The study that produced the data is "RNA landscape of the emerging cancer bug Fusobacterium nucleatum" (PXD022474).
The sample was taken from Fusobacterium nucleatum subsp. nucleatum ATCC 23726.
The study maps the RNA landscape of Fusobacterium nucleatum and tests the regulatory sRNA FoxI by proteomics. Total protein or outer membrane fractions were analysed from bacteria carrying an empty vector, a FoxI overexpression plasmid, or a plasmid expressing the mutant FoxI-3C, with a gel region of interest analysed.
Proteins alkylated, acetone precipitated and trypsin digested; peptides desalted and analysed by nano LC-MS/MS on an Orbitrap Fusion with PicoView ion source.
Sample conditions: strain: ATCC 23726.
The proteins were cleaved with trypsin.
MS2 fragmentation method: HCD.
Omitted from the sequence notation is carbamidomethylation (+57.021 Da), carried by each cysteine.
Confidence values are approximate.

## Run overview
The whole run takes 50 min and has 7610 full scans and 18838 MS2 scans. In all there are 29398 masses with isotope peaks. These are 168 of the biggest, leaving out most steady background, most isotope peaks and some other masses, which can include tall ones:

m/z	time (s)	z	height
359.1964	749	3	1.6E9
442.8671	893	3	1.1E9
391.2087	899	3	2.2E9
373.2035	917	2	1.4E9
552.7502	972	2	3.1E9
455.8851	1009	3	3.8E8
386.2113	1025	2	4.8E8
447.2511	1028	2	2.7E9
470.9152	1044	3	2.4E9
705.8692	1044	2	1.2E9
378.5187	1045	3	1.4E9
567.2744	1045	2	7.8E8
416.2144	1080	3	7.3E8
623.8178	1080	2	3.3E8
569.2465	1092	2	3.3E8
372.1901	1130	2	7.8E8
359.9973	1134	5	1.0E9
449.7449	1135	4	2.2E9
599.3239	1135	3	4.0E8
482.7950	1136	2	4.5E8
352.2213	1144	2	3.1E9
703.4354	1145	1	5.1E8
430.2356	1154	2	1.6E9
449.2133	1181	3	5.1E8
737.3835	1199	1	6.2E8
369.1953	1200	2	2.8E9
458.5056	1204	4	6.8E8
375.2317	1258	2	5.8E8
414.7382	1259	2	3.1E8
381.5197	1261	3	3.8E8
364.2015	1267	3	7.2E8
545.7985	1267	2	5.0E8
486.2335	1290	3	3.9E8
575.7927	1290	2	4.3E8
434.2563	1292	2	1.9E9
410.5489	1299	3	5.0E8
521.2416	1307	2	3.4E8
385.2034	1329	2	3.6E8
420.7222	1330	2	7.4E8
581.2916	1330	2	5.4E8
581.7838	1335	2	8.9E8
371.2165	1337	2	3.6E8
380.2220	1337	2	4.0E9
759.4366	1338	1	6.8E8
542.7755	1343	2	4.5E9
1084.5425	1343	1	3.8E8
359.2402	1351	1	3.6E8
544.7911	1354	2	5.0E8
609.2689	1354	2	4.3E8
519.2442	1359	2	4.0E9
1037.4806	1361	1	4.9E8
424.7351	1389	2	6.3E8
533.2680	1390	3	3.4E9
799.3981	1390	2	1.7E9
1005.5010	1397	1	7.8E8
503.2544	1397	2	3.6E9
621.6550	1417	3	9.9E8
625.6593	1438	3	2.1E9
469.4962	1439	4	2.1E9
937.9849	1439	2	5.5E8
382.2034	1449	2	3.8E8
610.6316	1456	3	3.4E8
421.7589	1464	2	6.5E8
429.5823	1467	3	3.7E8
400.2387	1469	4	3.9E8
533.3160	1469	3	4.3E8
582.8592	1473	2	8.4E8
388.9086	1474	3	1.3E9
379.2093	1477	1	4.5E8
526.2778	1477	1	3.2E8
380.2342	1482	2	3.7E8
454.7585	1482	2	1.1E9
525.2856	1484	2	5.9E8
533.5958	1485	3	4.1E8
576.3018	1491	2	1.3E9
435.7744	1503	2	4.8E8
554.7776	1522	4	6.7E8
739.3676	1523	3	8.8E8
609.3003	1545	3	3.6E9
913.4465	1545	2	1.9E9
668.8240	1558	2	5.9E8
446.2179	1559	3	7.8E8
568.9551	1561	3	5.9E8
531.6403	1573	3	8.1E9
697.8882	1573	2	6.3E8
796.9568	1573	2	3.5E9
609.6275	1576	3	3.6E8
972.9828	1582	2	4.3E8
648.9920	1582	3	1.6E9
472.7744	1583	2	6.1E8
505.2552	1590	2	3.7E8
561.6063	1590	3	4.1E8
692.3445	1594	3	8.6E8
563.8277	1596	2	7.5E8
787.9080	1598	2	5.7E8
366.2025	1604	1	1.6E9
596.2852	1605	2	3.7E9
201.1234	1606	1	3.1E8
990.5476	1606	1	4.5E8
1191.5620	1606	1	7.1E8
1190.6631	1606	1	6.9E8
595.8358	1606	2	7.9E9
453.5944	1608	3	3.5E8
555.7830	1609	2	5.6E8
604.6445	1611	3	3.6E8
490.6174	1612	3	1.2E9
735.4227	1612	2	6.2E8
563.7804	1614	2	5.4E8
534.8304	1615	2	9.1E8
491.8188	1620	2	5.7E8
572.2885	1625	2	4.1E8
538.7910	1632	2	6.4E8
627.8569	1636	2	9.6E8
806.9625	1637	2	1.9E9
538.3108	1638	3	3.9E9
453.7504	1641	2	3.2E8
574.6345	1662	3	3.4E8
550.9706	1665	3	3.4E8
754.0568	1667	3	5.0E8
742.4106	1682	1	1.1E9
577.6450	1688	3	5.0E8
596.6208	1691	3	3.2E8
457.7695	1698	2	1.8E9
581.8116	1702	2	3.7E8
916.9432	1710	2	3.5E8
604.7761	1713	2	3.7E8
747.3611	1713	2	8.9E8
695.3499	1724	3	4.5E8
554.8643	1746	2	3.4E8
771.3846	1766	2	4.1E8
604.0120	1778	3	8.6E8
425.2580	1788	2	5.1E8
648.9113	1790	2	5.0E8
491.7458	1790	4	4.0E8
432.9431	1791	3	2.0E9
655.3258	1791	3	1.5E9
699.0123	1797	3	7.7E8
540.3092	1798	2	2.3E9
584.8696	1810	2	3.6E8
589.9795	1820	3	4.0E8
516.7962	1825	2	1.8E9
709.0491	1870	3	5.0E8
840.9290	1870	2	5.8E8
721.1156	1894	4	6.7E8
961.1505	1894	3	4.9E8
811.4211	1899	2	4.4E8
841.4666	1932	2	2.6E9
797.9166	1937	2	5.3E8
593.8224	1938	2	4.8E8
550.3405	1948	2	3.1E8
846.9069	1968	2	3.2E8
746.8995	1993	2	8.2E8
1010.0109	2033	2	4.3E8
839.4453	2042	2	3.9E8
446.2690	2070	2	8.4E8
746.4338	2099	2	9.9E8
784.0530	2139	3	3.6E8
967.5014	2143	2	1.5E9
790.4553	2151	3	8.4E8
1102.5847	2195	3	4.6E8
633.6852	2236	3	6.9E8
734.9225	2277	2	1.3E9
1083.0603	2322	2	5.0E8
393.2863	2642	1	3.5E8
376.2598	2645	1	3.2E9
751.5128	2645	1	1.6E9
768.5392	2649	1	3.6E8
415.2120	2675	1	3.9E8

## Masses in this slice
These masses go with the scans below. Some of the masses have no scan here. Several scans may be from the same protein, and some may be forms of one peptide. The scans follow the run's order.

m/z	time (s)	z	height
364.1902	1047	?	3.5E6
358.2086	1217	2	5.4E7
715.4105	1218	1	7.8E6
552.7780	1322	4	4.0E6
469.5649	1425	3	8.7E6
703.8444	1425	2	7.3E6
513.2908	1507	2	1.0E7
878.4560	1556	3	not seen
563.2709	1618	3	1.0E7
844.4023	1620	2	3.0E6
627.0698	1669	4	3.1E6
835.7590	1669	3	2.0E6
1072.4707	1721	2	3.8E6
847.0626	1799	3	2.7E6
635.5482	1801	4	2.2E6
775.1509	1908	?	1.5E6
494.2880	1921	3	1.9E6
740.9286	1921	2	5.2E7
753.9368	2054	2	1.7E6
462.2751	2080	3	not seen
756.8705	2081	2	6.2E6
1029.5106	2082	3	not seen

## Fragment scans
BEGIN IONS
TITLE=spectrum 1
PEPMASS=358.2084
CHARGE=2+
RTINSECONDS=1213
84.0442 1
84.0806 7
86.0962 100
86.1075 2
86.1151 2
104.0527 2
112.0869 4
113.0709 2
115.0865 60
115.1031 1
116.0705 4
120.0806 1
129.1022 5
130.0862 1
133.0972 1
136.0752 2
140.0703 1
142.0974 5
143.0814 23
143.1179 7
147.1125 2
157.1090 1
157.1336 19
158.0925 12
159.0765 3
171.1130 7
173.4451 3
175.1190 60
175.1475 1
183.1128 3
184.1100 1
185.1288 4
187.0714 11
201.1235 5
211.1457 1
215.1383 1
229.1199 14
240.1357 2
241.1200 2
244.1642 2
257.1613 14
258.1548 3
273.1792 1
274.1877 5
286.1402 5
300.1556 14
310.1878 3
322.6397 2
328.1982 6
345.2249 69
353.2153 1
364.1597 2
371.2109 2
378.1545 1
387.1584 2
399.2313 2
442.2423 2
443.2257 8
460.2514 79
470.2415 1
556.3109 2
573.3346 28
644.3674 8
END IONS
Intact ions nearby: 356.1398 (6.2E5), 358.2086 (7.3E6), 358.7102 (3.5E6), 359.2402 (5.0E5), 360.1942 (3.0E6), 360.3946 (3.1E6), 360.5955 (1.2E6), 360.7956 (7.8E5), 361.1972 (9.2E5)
Peak annotations: y_1 (175.1190); y_2 (274.1877); y_3 (345.2249); y_4 (460.2514); y_5 (573.3346); y_6 (644.3674); b_2 (143.0814); y_1-H2O (157.1090); y_1-NH3 (158.0925); y_2-NH3 (257.1613); y_3-NH3 (328.1982); y_4-H2O (442.2423); y_4-NH3 (443.2257); y_5-NH3 (556.3109); a_2 (115.0865); AV-CO internal (143.1179); AI-CO internal (157.1336); DA-CO internal (159.0765); AV internal (171.1130); AI internal (185.1288); DA internal (187.0714); ID-CO internal (201.1235); ID internal (229.1199); DAV internal (286.1402); AID internal (300.1556); immonium L/I (86.0962); immonium R-NH3 (112.0869)
Putative peptide: AAIDAVR
Reliability: 99%

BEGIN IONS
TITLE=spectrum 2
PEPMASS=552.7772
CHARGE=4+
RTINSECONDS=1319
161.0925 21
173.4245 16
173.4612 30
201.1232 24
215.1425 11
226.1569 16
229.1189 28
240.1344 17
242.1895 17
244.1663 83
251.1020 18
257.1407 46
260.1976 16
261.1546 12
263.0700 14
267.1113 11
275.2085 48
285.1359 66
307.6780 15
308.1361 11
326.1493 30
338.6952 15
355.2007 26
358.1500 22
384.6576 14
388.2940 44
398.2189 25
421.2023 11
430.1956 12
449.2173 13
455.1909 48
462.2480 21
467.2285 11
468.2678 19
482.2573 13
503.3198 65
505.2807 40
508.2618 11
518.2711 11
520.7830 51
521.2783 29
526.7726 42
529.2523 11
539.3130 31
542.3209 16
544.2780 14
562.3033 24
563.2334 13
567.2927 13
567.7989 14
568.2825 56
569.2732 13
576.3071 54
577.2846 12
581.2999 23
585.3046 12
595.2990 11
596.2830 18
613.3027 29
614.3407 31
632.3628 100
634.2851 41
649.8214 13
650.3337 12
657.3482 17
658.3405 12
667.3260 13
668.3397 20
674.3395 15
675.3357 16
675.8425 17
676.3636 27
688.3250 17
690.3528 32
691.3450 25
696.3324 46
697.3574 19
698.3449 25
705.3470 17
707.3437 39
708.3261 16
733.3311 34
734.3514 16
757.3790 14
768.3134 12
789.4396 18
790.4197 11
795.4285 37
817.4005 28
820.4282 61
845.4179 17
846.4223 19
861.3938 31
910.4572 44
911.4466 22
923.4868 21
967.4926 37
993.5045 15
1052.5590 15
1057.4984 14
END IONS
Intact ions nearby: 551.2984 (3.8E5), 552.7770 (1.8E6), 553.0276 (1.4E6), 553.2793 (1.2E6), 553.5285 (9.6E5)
Peak annotations: y_2 (275.2085); y_3 (388.2940); y_4 (503.3198); y_5 (632.3628); y_6 (795.4285); y_6^2 (398.2189); y_7 (910.4572); y_8 (1057.4984); y_8^2 (529.2523); y_14^3 (585.3046); b_3 (326.1493); b_4 (455.1909); b_5 (568.2825); b_6 (696.3324); b_8 (923.4868); b_8^2 (462.2480); b_9^2 (526.7726); b_10^2 (576.3071); b_11^2 (649.8214); b_12^2 (707.3437); b_14^3 (569.2732); y_5-H2O (614.3407); y_5-H2O^2 (307.6780); y_10-H2O^2 (634.2851); b_3-H2O (308.1361); b_10-H2O^2 (567.2927); b_10-NH3^2 (567.7989); b_12-H2O^2 (698.3449); a_2 (161.0925); a_6 (668.3397); SHEI internal (467.2285)
Putative peptide: TSHEIQKVEVM(+15.99)DYEDLKK
Reliability: 99%

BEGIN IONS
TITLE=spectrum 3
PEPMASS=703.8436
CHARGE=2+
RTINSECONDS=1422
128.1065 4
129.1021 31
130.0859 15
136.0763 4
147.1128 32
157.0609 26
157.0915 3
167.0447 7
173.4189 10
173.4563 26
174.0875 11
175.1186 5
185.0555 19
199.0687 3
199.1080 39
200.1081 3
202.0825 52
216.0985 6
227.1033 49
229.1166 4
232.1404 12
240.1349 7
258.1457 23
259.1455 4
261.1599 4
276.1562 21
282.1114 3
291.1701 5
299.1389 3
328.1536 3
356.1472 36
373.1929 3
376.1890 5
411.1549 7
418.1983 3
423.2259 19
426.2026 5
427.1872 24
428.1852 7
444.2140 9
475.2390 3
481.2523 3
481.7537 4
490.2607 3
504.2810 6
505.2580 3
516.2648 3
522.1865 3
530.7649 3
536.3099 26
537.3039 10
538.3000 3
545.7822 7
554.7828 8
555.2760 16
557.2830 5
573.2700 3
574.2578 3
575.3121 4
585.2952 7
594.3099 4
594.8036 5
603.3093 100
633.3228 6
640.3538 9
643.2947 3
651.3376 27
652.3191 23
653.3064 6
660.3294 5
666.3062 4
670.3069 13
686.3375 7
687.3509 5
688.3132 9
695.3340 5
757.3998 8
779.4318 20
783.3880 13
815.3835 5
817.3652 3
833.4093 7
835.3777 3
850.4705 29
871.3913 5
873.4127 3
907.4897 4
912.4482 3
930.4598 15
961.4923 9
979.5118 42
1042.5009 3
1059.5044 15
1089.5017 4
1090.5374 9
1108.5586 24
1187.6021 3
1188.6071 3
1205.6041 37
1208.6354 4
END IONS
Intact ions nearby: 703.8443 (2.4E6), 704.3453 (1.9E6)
Peak annotations: y_1 (147.1128); y_2 (276.1562); y_3 (423.2259); y_4 (536.3099); y_5 (651.3376); y_6 (779.4318); y_7 (850.4705); y_8 (979.5118); y_8^2 (490.2607); y_9 (1108.5586); y_9^2 (554.7828); y_10 (1205.6041); y_10^2 (603.3093); y_11^2 (660.3294); b_2 (202.0825); b_3 (299.1389); b_8 (871.3913); y_1-H2O (129.1021); y_1-NH3 (130.0859); y_2-H2O (258.1457); y_5-H2O (633.3228); y_8-H2O^2 (481.2523); y_9-H2O (1090.5374); y_9-H2O^2 (545.7822); y_10-H2O (1187.6021); y_10-H2O^2 (594.3099); b_2-NH3 (185.0555); b_3-NH3 (282.1114); b_4-NH3 (411.1549); b_8-H2O^2 (427.1872); a_2 (174.0875); p-NH3^2 (695.3340); PE-CO internal (199.1080); PE internal (227.1033); LF internal (261.1599); PEE internal (356.1472); DLF internal (376.1890); EAKD internal (444.2140); KDLF internal (504.2810); PEEAK internal (555.2760); PEEAKD internal (670.3069); y_10-H2O iso1 (1188.6071)
Putative peptide: SNPEEAKDLFEK
Reliability: 99%

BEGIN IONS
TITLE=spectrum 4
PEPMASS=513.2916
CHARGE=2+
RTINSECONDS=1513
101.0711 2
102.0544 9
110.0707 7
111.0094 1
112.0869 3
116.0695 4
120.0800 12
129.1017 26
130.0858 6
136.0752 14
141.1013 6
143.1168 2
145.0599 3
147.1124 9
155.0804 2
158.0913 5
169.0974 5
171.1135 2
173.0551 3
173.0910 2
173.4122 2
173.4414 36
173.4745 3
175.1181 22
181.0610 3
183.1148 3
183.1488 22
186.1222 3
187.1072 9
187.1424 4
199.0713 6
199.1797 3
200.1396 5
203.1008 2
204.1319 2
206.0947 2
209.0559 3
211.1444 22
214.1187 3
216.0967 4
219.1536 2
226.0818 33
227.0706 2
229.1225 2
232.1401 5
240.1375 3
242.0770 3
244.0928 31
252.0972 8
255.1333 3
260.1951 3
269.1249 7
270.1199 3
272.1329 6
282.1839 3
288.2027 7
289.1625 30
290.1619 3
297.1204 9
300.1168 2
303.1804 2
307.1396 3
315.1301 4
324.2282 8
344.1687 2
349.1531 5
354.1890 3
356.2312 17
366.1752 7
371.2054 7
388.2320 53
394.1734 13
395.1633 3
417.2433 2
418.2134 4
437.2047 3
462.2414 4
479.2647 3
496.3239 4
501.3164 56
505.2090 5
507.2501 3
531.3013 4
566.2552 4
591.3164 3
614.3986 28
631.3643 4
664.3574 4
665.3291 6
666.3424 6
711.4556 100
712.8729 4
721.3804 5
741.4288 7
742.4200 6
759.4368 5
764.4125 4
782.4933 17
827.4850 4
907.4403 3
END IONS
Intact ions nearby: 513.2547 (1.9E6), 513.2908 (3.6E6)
Peak annotations: y_1 (175.1181); y_2 (232.1401); y_3 (289.1625); y_4 (388.2320); y_5 (501.3164); y_6 (614.3986); y_7 (711.4556); y_7^2 (356.2312); y_8 (782.4933); b_2 (244.0928); b_3 (315.1301); y_1-NH3 (158.0913); y_3-NH3 (272.1329); y_4-NH3 (371.2054); b_2-H2O (226.0818); b_2-NH3 (227.0706); b_3-H2O (297.1204); b_4-H2O (394.1734); b_4-NH3 (395.1633); b_5-H2O (507.2501); a_1 (102.0544); a_2 (216.0967); AP-CO internal (141.1013); AP internal (169.0974); PI-CO internal (183.1488); PI internal (211.1444); VGG internal (214.1187); API internal (282.1839); PII internal (324.2282); immonium R-NH3 (112.0869)
Putative peptide: ENAPIIVGGR
Reliability: 50%
Other contenders: ENAPLIVGGR (50%)
These differ only by I and L, which have the same mass.

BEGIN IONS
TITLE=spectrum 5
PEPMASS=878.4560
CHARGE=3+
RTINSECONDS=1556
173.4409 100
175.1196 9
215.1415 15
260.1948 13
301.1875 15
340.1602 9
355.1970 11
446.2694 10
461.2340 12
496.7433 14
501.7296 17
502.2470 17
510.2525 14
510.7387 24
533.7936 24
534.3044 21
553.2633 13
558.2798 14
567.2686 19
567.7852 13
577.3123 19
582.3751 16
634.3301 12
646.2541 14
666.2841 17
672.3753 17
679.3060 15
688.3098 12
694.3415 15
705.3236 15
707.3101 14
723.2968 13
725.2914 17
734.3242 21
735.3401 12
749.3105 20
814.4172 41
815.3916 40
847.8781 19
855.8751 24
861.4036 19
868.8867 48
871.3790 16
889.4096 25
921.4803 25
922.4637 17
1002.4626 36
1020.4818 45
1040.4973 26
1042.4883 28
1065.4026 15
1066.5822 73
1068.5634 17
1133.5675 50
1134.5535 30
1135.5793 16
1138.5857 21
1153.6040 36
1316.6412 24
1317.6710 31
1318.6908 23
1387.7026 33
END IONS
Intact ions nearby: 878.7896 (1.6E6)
Peak annotations: y_5 (582.3751); y_9 (1066.5822); y_9^2 (533.7936); y_10 (1153.6040); y_10^2 (577.3123); y_12 (1387.7026); b_6 (666.2841); b_7 (723.2968); b_10 (1020.4818); b_10^2 (510.7387); b_11 (1133.5675); b_13 (1317.6710); b_10-H2O (1002.4626); b_10-H2O^2 (501.7296); b_11-H2O^2 (558.2798); GPSI internal (355.1970)
Putative peptide: EAEAHQGPSIIIAYSPCINHGIKK
Reliability: 90%

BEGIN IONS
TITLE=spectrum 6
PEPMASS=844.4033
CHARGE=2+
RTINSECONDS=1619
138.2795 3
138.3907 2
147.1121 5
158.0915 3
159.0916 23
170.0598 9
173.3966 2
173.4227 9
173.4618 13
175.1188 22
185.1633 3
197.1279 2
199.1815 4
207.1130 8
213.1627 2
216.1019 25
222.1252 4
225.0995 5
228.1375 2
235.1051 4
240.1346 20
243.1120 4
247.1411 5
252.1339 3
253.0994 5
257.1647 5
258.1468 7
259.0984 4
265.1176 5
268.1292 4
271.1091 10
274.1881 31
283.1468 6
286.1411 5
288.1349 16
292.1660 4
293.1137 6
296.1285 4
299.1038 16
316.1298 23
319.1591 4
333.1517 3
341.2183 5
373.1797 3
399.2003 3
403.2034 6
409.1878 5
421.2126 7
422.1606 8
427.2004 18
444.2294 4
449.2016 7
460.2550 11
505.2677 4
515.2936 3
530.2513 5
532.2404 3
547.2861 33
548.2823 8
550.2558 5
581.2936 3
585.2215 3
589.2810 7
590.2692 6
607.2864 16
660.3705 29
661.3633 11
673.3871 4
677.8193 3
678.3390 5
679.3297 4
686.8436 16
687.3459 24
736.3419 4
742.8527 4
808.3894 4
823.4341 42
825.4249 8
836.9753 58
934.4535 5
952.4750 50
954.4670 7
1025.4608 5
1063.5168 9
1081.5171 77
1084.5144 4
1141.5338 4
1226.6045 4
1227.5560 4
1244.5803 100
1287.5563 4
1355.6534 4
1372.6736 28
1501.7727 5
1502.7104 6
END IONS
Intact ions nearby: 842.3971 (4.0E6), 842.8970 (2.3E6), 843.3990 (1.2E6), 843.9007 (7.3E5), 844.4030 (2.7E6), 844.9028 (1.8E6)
Peak annotations: y_1 (175.1188); y_2 (274.1881); y_4 (460.2550); y_5 (547.2861); y_6 (660.3705); y_7 (823.4341); y_8 (952.4750); y_9 (1081.5171); y_10 (1244.5803); y_11 (1372.6736); y_11^2 (686.8436); b_2 (316.1298); b_3 (444.2294); b_4 (607.2864); b_5 (736.3419); b_8 (1141.5338); y_1-NH3 (158.0915); y_2-NH3 (257.1647); y_5-NH3 (530.2513); y_8-H2O (934.4535); y_9-H2O (1063.5168); y_10-NH3 (1227.5560); y_11-NH3 (1355.6534); y_11-NH3^2 (678.3390); y_12-NH3^2 (742.8527); b_3-NH3 (427.2004); b_4-H2O (589.2810); b_4-NH3 (590.2692); a_2 (288.1349); EK-H2O internal (240.1346); EK internal (258.1468); YE-CO internal (265.1176); GEV-H2O internal (268.1292); GEV internal (286.1411); KY internal (292.1660); YE internal (293.1137); EKY internal (421.2126); YEE internal (422.1606); EKYE internal (550.2558); YEEY internal (585.2215); immonium W (159.0916); y_11^2 iso1 (687.3459)
Putative peptide: WEKYEEYLSGEVR
Reliability: 99%

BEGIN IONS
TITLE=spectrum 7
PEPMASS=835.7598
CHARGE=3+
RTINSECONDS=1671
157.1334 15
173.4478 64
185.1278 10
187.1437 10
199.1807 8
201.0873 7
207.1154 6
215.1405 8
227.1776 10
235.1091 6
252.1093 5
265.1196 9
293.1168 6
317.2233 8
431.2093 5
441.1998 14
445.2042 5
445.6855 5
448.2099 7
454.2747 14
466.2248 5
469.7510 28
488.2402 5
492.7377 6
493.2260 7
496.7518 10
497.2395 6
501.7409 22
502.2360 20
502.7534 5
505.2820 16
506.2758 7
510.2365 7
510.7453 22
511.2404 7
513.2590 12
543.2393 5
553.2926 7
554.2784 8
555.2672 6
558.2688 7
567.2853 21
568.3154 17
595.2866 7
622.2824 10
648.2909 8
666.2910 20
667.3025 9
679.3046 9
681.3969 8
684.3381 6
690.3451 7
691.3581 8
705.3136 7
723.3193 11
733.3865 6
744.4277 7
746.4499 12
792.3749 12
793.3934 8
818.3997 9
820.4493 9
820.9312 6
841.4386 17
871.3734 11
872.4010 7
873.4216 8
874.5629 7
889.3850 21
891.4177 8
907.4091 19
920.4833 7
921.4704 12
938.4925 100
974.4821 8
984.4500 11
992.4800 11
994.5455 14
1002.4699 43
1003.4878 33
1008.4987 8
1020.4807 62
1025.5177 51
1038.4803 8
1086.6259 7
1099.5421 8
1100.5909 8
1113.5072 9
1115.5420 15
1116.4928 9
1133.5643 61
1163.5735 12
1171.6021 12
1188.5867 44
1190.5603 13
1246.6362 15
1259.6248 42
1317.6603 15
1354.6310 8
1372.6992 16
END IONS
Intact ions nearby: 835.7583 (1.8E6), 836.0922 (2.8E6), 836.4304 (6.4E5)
Against scan 5, the neutral mass is about 128.09 Da lighter. Recurring here: scan 5's b_6, b_10, b_10^2, b_11 and b_13. Moved by the same mass, divided by the ion's charge: scan 5's y_5 to 454.2747 (y_4 here), y_9 to 938.4925 (y_8 here), y_9^2 to 469.7510 (y_8^2 here), y_10 to 1025.5177 (y_9 here), y_10^2 to 513.2590 (y_9^2 here).
Peak annotations: y_3 (317.2233); y_4 (454.2747); y_5 (568.3154); y_6 (681.3969); y_7 (841.4386); y_8 (938.4925); y_8^2 (469.7510); y_9 (1025.5177); y_9^2 (513.2590); y_10 (1188.5867); y_11 (1259.6248); y_12 (1372.6992); y_17^2 (920.4833); b_2 (201.0873); b_6 (666.2910); b_7 (723.3193); b_10 (1020.4807); b_10^2 (510.7453); b_11 (1133.5643); b_11^2 (567.2853); b_12 (1246.6362); b_13 (1317.6603); y_8-NH3 (921.4704); y_9-NH3 (1008.4987); b_9-H2O (889.3850); b_9-NH3^2 (445.6855); b_10-H2O (1002.4699); b_10-H2O^2 (501.7409); b_10-NH3^2 (502.2360); b_11-H2O (1115.5420); b_11-H2O^2 (558.2688); a_10 (992.4800); IA-CO internal (157.1334); IA internal (185.1278); II-CO internal (199.1807); AY-CO internal (207.1154); II internal (227.1776); AY internal (235.1091); NH internal (252.1093); PCINH internal (622.2824); PCINHG internal (679.3046)
Putative peptide: EAEAHQGPSIIIAYSPCINHGIK
Reliability: 99%

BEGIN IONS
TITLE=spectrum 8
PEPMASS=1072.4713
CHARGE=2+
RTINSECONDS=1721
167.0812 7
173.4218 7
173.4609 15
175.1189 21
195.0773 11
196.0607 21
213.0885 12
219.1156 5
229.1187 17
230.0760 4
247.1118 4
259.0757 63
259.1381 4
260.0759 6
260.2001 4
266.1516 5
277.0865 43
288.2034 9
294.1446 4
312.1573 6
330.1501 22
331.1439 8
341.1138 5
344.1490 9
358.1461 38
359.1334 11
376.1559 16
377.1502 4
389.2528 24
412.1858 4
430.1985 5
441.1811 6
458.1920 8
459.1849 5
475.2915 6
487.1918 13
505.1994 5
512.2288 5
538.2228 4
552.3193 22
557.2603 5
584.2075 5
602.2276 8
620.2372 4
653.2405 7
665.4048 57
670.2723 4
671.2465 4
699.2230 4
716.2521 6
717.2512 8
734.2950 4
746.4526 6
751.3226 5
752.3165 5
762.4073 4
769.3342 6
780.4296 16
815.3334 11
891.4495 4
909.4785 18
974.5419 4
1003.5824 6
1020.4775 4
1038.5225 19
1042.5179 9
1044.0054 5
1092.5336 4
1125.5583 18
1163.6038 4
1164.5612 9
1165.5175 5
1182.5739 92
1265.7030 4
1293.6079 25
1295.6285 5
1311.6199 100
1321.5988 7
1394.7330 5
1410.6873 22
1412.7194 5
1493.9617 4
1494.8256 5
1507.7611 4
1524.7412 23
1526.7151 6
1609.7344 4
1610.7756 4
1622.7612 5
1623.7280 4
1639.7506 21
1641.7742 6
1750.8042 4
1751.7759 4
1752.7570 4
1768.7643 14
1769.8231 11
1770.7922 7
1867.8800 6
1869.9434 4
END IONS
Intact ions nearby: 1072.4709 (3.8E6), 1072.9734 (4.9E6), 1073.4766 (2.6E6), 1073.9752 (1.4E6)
Peak annotations: y_1 (175.1189); y_2 (288.2034); y_3 (389.2528); y_4 (552.3193); y_5 (665.4048); y_6 (780.4296); y_7 (909.4785); y_8 (1038.5225); y_9 (1125.5583); y_10 (1182.5739); y_11 (1311.6199); y_12 (1410.6873); y_13 (1524.7412); y_14 (1639.7506); y_16 (1867.8800); b_2 (277.0865); b_3 (376.1559); b_4 (505.1994); b_5 (620.2372); y_6-H2O (762.4073); y_7-H2O (891.4495); y_10-H2O (1164.5612); y_11-H2O (1293.6079); y_14-NH3 (1622.7612); y_15-H2O (1750.8042); y_15-NH3 (1751.7759); b_2-CH4SO (213.0885); b_2-H2O (259.0757); b_3-CH4SO (312.1573); b_3-H2O (358.1461); b_4-H2O (487.1918); b_5-H2O (602.2276); b_6-CH4SO (670.2723); b_6-H2O (716.2521); b_6-NH3 (717.2512); b_7-H2O (815.3334); VE internal (229.1187); M(+15.99)V internal (247.1118); VED internal (344.1490); VEDN internal (458.1920)
Putative peptide: EM(+15.99)VEDNVEGSEEDLYTLR
Reliability: 99%

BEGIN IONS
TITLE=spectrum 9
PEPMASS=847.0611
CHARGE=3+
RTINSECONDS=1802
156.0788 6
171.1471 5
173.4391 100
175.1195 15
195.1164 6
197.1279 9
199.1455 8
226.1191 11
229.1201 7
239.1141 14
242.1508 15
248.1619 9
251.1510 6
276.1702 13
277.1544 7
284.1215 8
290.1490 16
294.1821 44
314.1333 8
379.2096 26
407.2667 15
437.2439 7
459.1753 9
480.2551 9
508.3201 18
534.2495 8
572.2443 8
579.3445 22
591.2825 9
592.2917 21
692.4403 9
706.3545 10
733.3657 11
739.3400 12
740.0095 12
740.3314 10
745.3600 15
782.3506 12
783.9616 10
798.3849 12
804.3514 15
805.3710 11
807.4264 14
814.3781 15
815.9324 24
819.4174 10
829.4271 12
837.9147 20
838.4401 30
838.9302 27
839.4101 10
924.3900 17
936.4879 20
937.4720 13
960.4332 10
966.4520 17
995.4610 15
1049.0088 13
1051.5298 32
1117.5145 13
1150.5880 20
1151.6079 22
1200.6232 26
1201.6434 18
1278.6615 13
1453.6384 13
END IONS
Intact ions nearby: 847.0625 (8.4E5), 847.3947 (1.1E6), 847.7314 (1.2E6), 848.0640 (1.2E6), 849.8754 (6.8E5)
Peak annotations: y_2 (294.1821); y_3 (407.2667); y_4 (508.3201); y_5 (579.3445); y_6 (692.4403); y_8 (936.4879); y_9 (1051.5298); y_10 (1150.5880); b_2 (242.1508); b_3 (379.2096); b_4 (480.2551); b_15^2 (924.3900); y_2-H2O (276.1702); y_2-NH3 (277.1544); VDED internal (459.1753)
Putative peptide: IQHTM(+15.99)EENM(+15.99)DKVDEDIATLFK
Reliability: 99%

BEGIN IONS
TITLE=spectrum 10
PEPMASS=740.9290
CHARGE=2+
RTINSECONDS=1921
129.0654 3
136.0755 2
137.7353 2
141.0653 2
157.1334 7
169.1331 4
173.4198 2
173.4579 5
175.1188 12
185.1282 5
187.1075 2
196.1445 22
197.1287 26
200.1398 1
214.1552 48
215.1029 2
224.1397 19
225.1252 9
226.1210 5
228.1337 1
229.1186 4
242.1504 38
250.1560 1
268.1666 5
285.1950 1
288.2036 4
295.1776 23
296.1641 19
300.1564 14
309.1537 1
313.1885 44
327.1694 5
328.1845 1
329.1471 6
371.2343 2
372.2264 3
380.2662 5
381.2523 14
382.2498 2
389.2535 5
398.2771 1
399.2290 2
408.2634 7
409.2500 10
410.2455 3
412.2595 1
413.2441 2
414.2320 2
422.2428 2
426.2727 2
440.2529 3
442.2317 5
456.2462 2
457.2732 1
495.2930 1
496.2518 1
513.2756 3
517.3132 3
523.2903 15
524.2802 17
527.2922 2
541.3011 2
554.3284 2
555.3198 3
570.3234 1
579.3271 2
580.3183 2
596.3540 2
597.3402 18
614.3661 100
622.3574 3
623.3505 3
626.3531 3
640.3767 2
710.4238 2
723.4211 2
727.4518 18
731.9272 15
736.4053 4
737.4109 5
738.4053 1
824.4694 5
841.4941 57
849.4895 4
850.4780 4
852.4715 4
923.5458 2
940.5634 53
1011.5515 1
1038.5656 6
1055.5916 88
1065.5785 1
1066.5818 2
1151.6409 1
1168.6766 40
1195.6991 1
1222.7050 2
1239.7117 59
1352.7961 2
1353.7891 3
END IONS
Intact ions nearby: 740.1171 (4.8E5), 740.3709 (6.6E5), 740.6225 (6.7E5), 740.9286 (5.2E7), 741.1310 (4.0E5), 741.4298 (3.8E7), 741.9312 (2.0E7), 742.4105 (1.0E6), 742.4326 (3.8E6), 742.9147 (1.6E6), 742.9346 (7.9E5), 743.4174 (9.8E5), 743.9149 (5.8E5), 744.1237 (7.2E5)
Peak annotations: y_1 (175.1188); y_2 (288.2036); y_3 (389.2535); y_4 (517.3132); y_5 (614.3661); y_6 (727.4518); y_7 (841.4941); y_8 (940.5634); y_9 (1055.5916); y_10 (1168.6766); y_11 (1239.7117); y_12 (1352.7961); b_2 (242.1504); b_3 (313.1885); b_4 (426.2727); b_5 (541.3011); b_6 (640.3767); y_3-NH3 (372.2264); y_5-H2O (596.3540); y_5-NH3 (597.3402); y_6-NH3 (710.4238); y_7-NH3 (824.4694); y_9-NH3 (1038.5656); y_10-NH3 (1151.6409); b_2-H2O (224.1397); b_2-NH3 (225.1252); b_3-H2O (295.1776); b_3-NH3 (296.1641); b_4-H2O (408.2634); b_4-NH3 (409.2500); b_5-H2O (523.2903); b_5-NH3 (524.2802); b_6-H2O (622.3574); b_7-H2O (736.4053); b_8-H2O (849.4895); b_8-NH3 (850.4780); a_2 (214.1552); a_3 (285.1950); a_4 (398.2771); p-H2O^2 (731.9272); LA-CO internal (157.1334); LA internal (185.1282); DV-CO internal (187.1075); NI-CO internal (200.1398); DV internal (215.1029); PQ internal (226.1210); NI internal (228.1337); ID internal (229.1186); AID internal (300.1564); PQT internal (327.1694); DVN internal (329.1471); AIDV internal (399.2290); LAID internal (413.2441); IPQT internal (440.2529); IDVN internal (442.2317); y_12 iso1 (1353.7891)
Putative peptide: QLAIDVNIPQTLR
Reliability: 99%

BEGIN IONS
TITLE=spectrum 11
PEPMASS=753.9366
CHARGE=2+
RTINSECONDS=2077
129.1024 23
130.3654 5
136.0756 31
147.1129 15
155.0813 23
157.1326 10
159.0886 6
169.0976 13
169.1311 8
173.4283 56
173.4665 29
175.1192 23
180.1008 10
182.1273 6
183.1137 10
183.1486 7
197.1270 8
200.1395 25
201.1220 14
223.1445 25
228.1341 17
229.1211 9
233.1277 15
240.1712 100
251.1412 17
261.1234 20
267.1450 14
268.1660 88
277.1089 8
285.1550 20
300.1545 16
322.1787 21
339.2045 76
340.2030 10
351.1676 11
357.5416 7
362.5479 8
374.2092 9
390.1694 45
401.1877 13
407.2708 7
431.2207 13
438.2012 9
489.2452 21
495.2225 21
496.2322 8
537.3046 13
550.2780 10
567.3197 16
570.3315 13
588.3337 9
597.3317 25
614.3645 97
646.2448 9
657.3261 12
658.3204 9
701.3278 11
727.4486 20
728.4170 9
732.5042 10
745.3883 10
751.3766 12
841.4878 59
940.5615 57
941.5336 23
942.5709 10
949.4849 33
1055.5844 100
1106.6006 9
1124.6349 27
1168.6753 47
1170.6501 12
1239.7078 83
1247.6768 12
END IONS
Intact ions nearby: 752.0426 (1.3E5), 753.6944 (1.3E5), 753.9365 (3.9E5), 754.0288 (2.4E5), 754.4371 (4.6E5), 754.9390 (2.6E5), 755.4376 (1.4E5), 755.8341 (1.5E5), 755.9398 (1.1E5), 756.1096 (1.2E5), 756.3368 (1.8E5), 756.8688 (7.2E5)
Against scan 10, the neutral mass is about 26.02 Da heavier. Recurring here: that scan's y_1, y_5, y_6, y_7, y_8, y_9, y_10 and y_11. Shifted by that mass: scan 10's b_2 to 268.1660, b_3 to 339.2045, b_5 to 567.3197.
Peak annotations: y_1 (175.1192); y_5 (614.3645); y_6 (727.4486); y_7 (841.4878); y_8 (940.5615); y_9 (1055.5844); y_10 (1168.6753); y_11 (1239.7078); b_1 (155.0813); b_2 (268.1660); b_3 (339.2045); b_5 (567.3197); y_5-NH3 (597.3317); b_2-NH3 (251.1412); b_3-NH3 (322.1787); a_2 (240.1712); NI-CO internal (200.1395); ID-CO internal (201.1220); NI internal (228.1341); ID internal (229.1211); AID internal (300.1545)
Putative peptide: (+26.02)-QLAIDVNIPQTLR
Reliability: 90%

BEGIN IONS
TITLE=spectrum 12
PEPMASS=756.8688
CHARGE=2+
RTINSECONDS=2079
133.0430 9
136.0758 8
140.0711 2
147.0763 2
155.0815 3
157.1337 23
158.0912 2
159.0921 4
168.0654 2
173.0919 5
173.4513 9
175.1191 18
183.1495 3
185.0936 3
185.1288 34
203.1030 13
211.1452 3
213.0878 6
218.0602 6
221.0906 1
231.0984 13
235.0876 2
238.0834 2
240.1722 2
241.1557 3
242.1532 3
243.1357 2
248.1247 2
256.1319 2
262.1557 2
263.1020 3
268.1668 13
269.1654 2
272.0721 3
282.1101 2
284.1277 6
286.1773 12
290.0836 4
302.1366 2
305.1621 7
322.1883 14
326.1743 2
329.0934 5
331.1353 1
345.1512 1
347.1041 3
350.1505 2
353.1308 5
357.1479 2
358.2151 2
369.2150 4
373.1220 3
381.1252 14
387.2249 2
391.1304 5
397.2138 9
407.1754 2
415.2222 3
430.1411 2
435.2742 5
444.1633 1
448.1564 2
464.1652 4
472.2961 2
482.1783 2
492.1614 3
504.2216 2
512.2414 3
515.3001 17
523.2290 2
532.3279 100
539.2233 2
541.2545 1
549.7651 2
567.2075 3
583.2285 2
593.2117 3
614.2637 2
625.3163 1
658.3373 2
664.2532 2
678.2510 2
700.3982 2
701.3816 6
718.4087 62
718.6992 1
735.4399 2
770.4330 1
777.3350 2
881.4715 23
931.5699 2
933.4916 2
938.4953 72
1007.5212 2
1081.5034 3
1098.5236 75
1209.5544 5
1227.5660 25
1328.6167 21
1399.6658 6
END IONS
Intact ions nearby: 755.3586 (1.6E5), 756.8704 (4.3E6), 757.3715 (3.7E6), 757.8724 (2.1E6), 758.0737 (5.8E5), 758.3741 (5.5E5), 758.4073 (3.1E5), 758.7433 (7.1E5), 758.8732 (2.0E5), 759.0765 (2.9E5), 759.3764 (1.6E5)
Peak annotations: y_1 (175.1191); y_2 (322.1883); y_3 (435.2742); y_4 (532.3279); y_5 (718.4087); y_6 (881.4715); y_7 (938.4953); y_8 (1098.5236); y_8^2 (549.7651); y_9 (1227.5660); y_10 (1328.6167); y_11 (1399.6658); b_2 (185.1288); b_3 (286.1773); b_4 (415.2222); y_1-NH3 (158.0912); y_2-NH3 (305.1621); y_4-NH3 (515.3001); y_5-NH3 (701.3816); y_8-NH3 (1081.5034); y_8-NH3^2 (541.2545); y_9-H2O (1209.5544); b_3-H2O (268.1668); b_4-H2O (397.2138); b_6-H2O (614.2637); b_7-H2O (777.3350); a_2 (157.1337); a_4 (387.2249); AT-H2O internal (155.0815); AT internal (173.0919); PI-CO internal (183.1495); TE-CO internal (203.1030); PI internal (211.1452); TE-H2O internal (213.0878); CG internal (218.0602); TE internal (231.0984); EC-H2O internal (272.0721); ATE-H2O internal (284.1277); EC internal (290.0836); ATE internal (302.1366); ECG-H2O internal (329.0934); ECG internal (347.1041); YW internal (350.1505); PIF internal (358.2151); TEC-H2O internal (373.1220); CGY internal (381.1252); TEC internal (391.1304); GYW internal (407.1754); CGYW internal (567.2075); immonium C(cam) (133.0430); immonium Y (136.0758); immonium W (159.0921)
Putative peptide: LATECGYWPIFR
Reliability: 99%

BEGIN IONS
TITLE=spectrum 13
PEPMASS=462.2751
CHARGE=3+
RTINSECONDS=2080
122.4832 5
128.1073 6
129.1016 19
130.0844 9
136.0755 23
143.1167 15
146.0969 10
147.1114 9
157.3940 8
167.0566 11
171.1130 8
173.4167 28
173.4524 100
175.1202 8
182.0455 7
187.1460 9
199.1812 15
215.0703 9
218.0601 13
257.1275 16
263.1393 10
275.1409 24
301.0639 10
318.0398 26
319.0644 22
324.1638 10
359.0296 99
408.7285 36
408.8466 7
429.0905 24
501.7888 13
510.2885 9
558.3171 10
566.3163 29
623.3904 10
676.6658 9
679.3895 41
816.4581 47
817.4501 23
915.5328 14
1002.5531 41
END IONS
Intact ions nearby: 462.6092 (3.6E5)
Peak annotations: y_2 (263.1393); y_4 (566.3163); y_5 (679.3895); y_6 (816.4581); y_6^2 (408.7285); y_7 (915.5328); y_8 (1002.5531); y_8^2 (501.7888); y_9^2 (558.3171); y_4-NH3^2 (275.1409); a_2 (129.1016)
Putative peptide: VGLISVHLFRPF
Reliability: 99%

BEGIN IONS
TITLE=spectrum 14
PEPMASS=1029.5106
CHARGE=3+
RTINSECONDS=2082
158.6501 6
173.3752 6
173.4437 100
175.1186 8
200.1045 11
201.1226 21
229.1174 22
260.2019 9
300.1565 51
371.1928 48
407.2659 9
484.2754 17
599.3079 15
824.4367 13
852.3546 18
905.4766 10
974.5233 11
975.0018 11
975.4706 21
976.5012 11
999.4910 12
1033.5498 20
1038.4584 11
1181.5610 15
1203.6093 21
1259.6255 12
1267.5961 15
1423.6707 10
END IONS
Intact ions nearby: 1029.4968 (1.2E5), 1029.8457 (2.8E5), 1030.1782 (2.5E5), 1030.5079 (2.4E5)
Peak annotations: y_2 (260.2019); y_3 (407.2659); y_7 (905.4766); y_9 (1033.5498); y_11 (1267.5961); b_2 (229.1174); b_3 (300.1565); b_4 (371.1928); b_5 (484.2754); b_12 (1259.6255); y_11-CH4SO (1203.6093); a_2 (201.1226); AQ internal (200.1045)
Putative peptide: DLAAIAM(+15.99)SYGHIYVAQVSM(+15.99)GANQQQFIK
Reliability: 90%

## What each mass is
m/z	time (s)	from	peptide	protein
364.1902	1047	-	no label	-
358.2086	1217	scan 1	AAIDAVR	dhaT
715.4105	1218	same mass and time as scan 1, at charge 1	AAIDAVR	dhaT
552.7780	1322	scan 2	TSHEIQKVEVM(+15.99)DYEDLKK	nifJ
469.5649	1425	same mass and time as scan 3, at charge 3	SNPEEAKDLFEK	nifJ
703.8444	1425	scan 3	SNPEEAKDLFEK	nifJ
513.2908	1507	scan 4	ENAPIIVGGR (I or L uncertain)	nifJ
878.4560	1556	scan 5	EAEAHQGPSIIIAYSPCINHGIKK	nifJ
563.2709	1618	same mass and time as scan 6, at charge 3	WEKYEEYLSGEVR	nifJ
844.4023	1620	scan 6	WEKYEEYLSGEVR	nifJ
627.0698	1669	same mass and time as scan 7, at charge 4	EAEAHQGPSIIIAYSPCINHGIK	nifJ
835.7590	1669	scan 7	EAEAHQGPSIIIAYSPCINHGIK	nifJ
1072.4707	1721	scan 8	EM(+15.99)VEDNVEGSEEDLYTLR	Na+/H+ antiporter family protein (D5RCR7)
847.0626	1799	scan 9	IQHTM(+15.99)EENM(+15.99)DKVDEDIATLFK	nifJ
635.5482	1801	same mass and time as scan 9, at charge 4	IQHTM(+15.99)EENM(+15.99)DKVDEDIATLFK	nifJ
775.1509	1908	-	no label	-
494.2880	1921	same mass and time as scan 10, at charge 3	QLAIDVNIPQTLR	dhaT
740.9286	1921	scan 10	QLAIDVNIPQTLR	dhaT
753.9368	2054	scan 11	(+26.02)-QLAIDVNIPQTLR	dhaT
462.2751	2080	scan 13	VGLISVHLFRPF	nifJ
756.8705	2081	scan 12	LATECGYWPIFR	nifJ
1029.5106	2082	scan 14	DLAAIAM(+15.99)SYGHIYVAQVSM(+15.99)GANQQQFIK	nifJ

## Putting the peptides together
- Scans 1, 10 and 11: 2 peptides of Lactaldehyde reductase domain protein (dhaT, D5RDY5). These scans cover residues 86-105 of its 147 residues.
- Scans 2, 3, 4, 5, 6, 7, 9, 12, 13 and 14: 10 peptides of Pyruvate synthase (nifJ, D5RD18). These scans cover residues 176-193, 297-308, 352-361, 900-920, 1033-1060, 1064-1087, 1098-1109, 1131-1143 and 1150-1161 of its 1188 residues.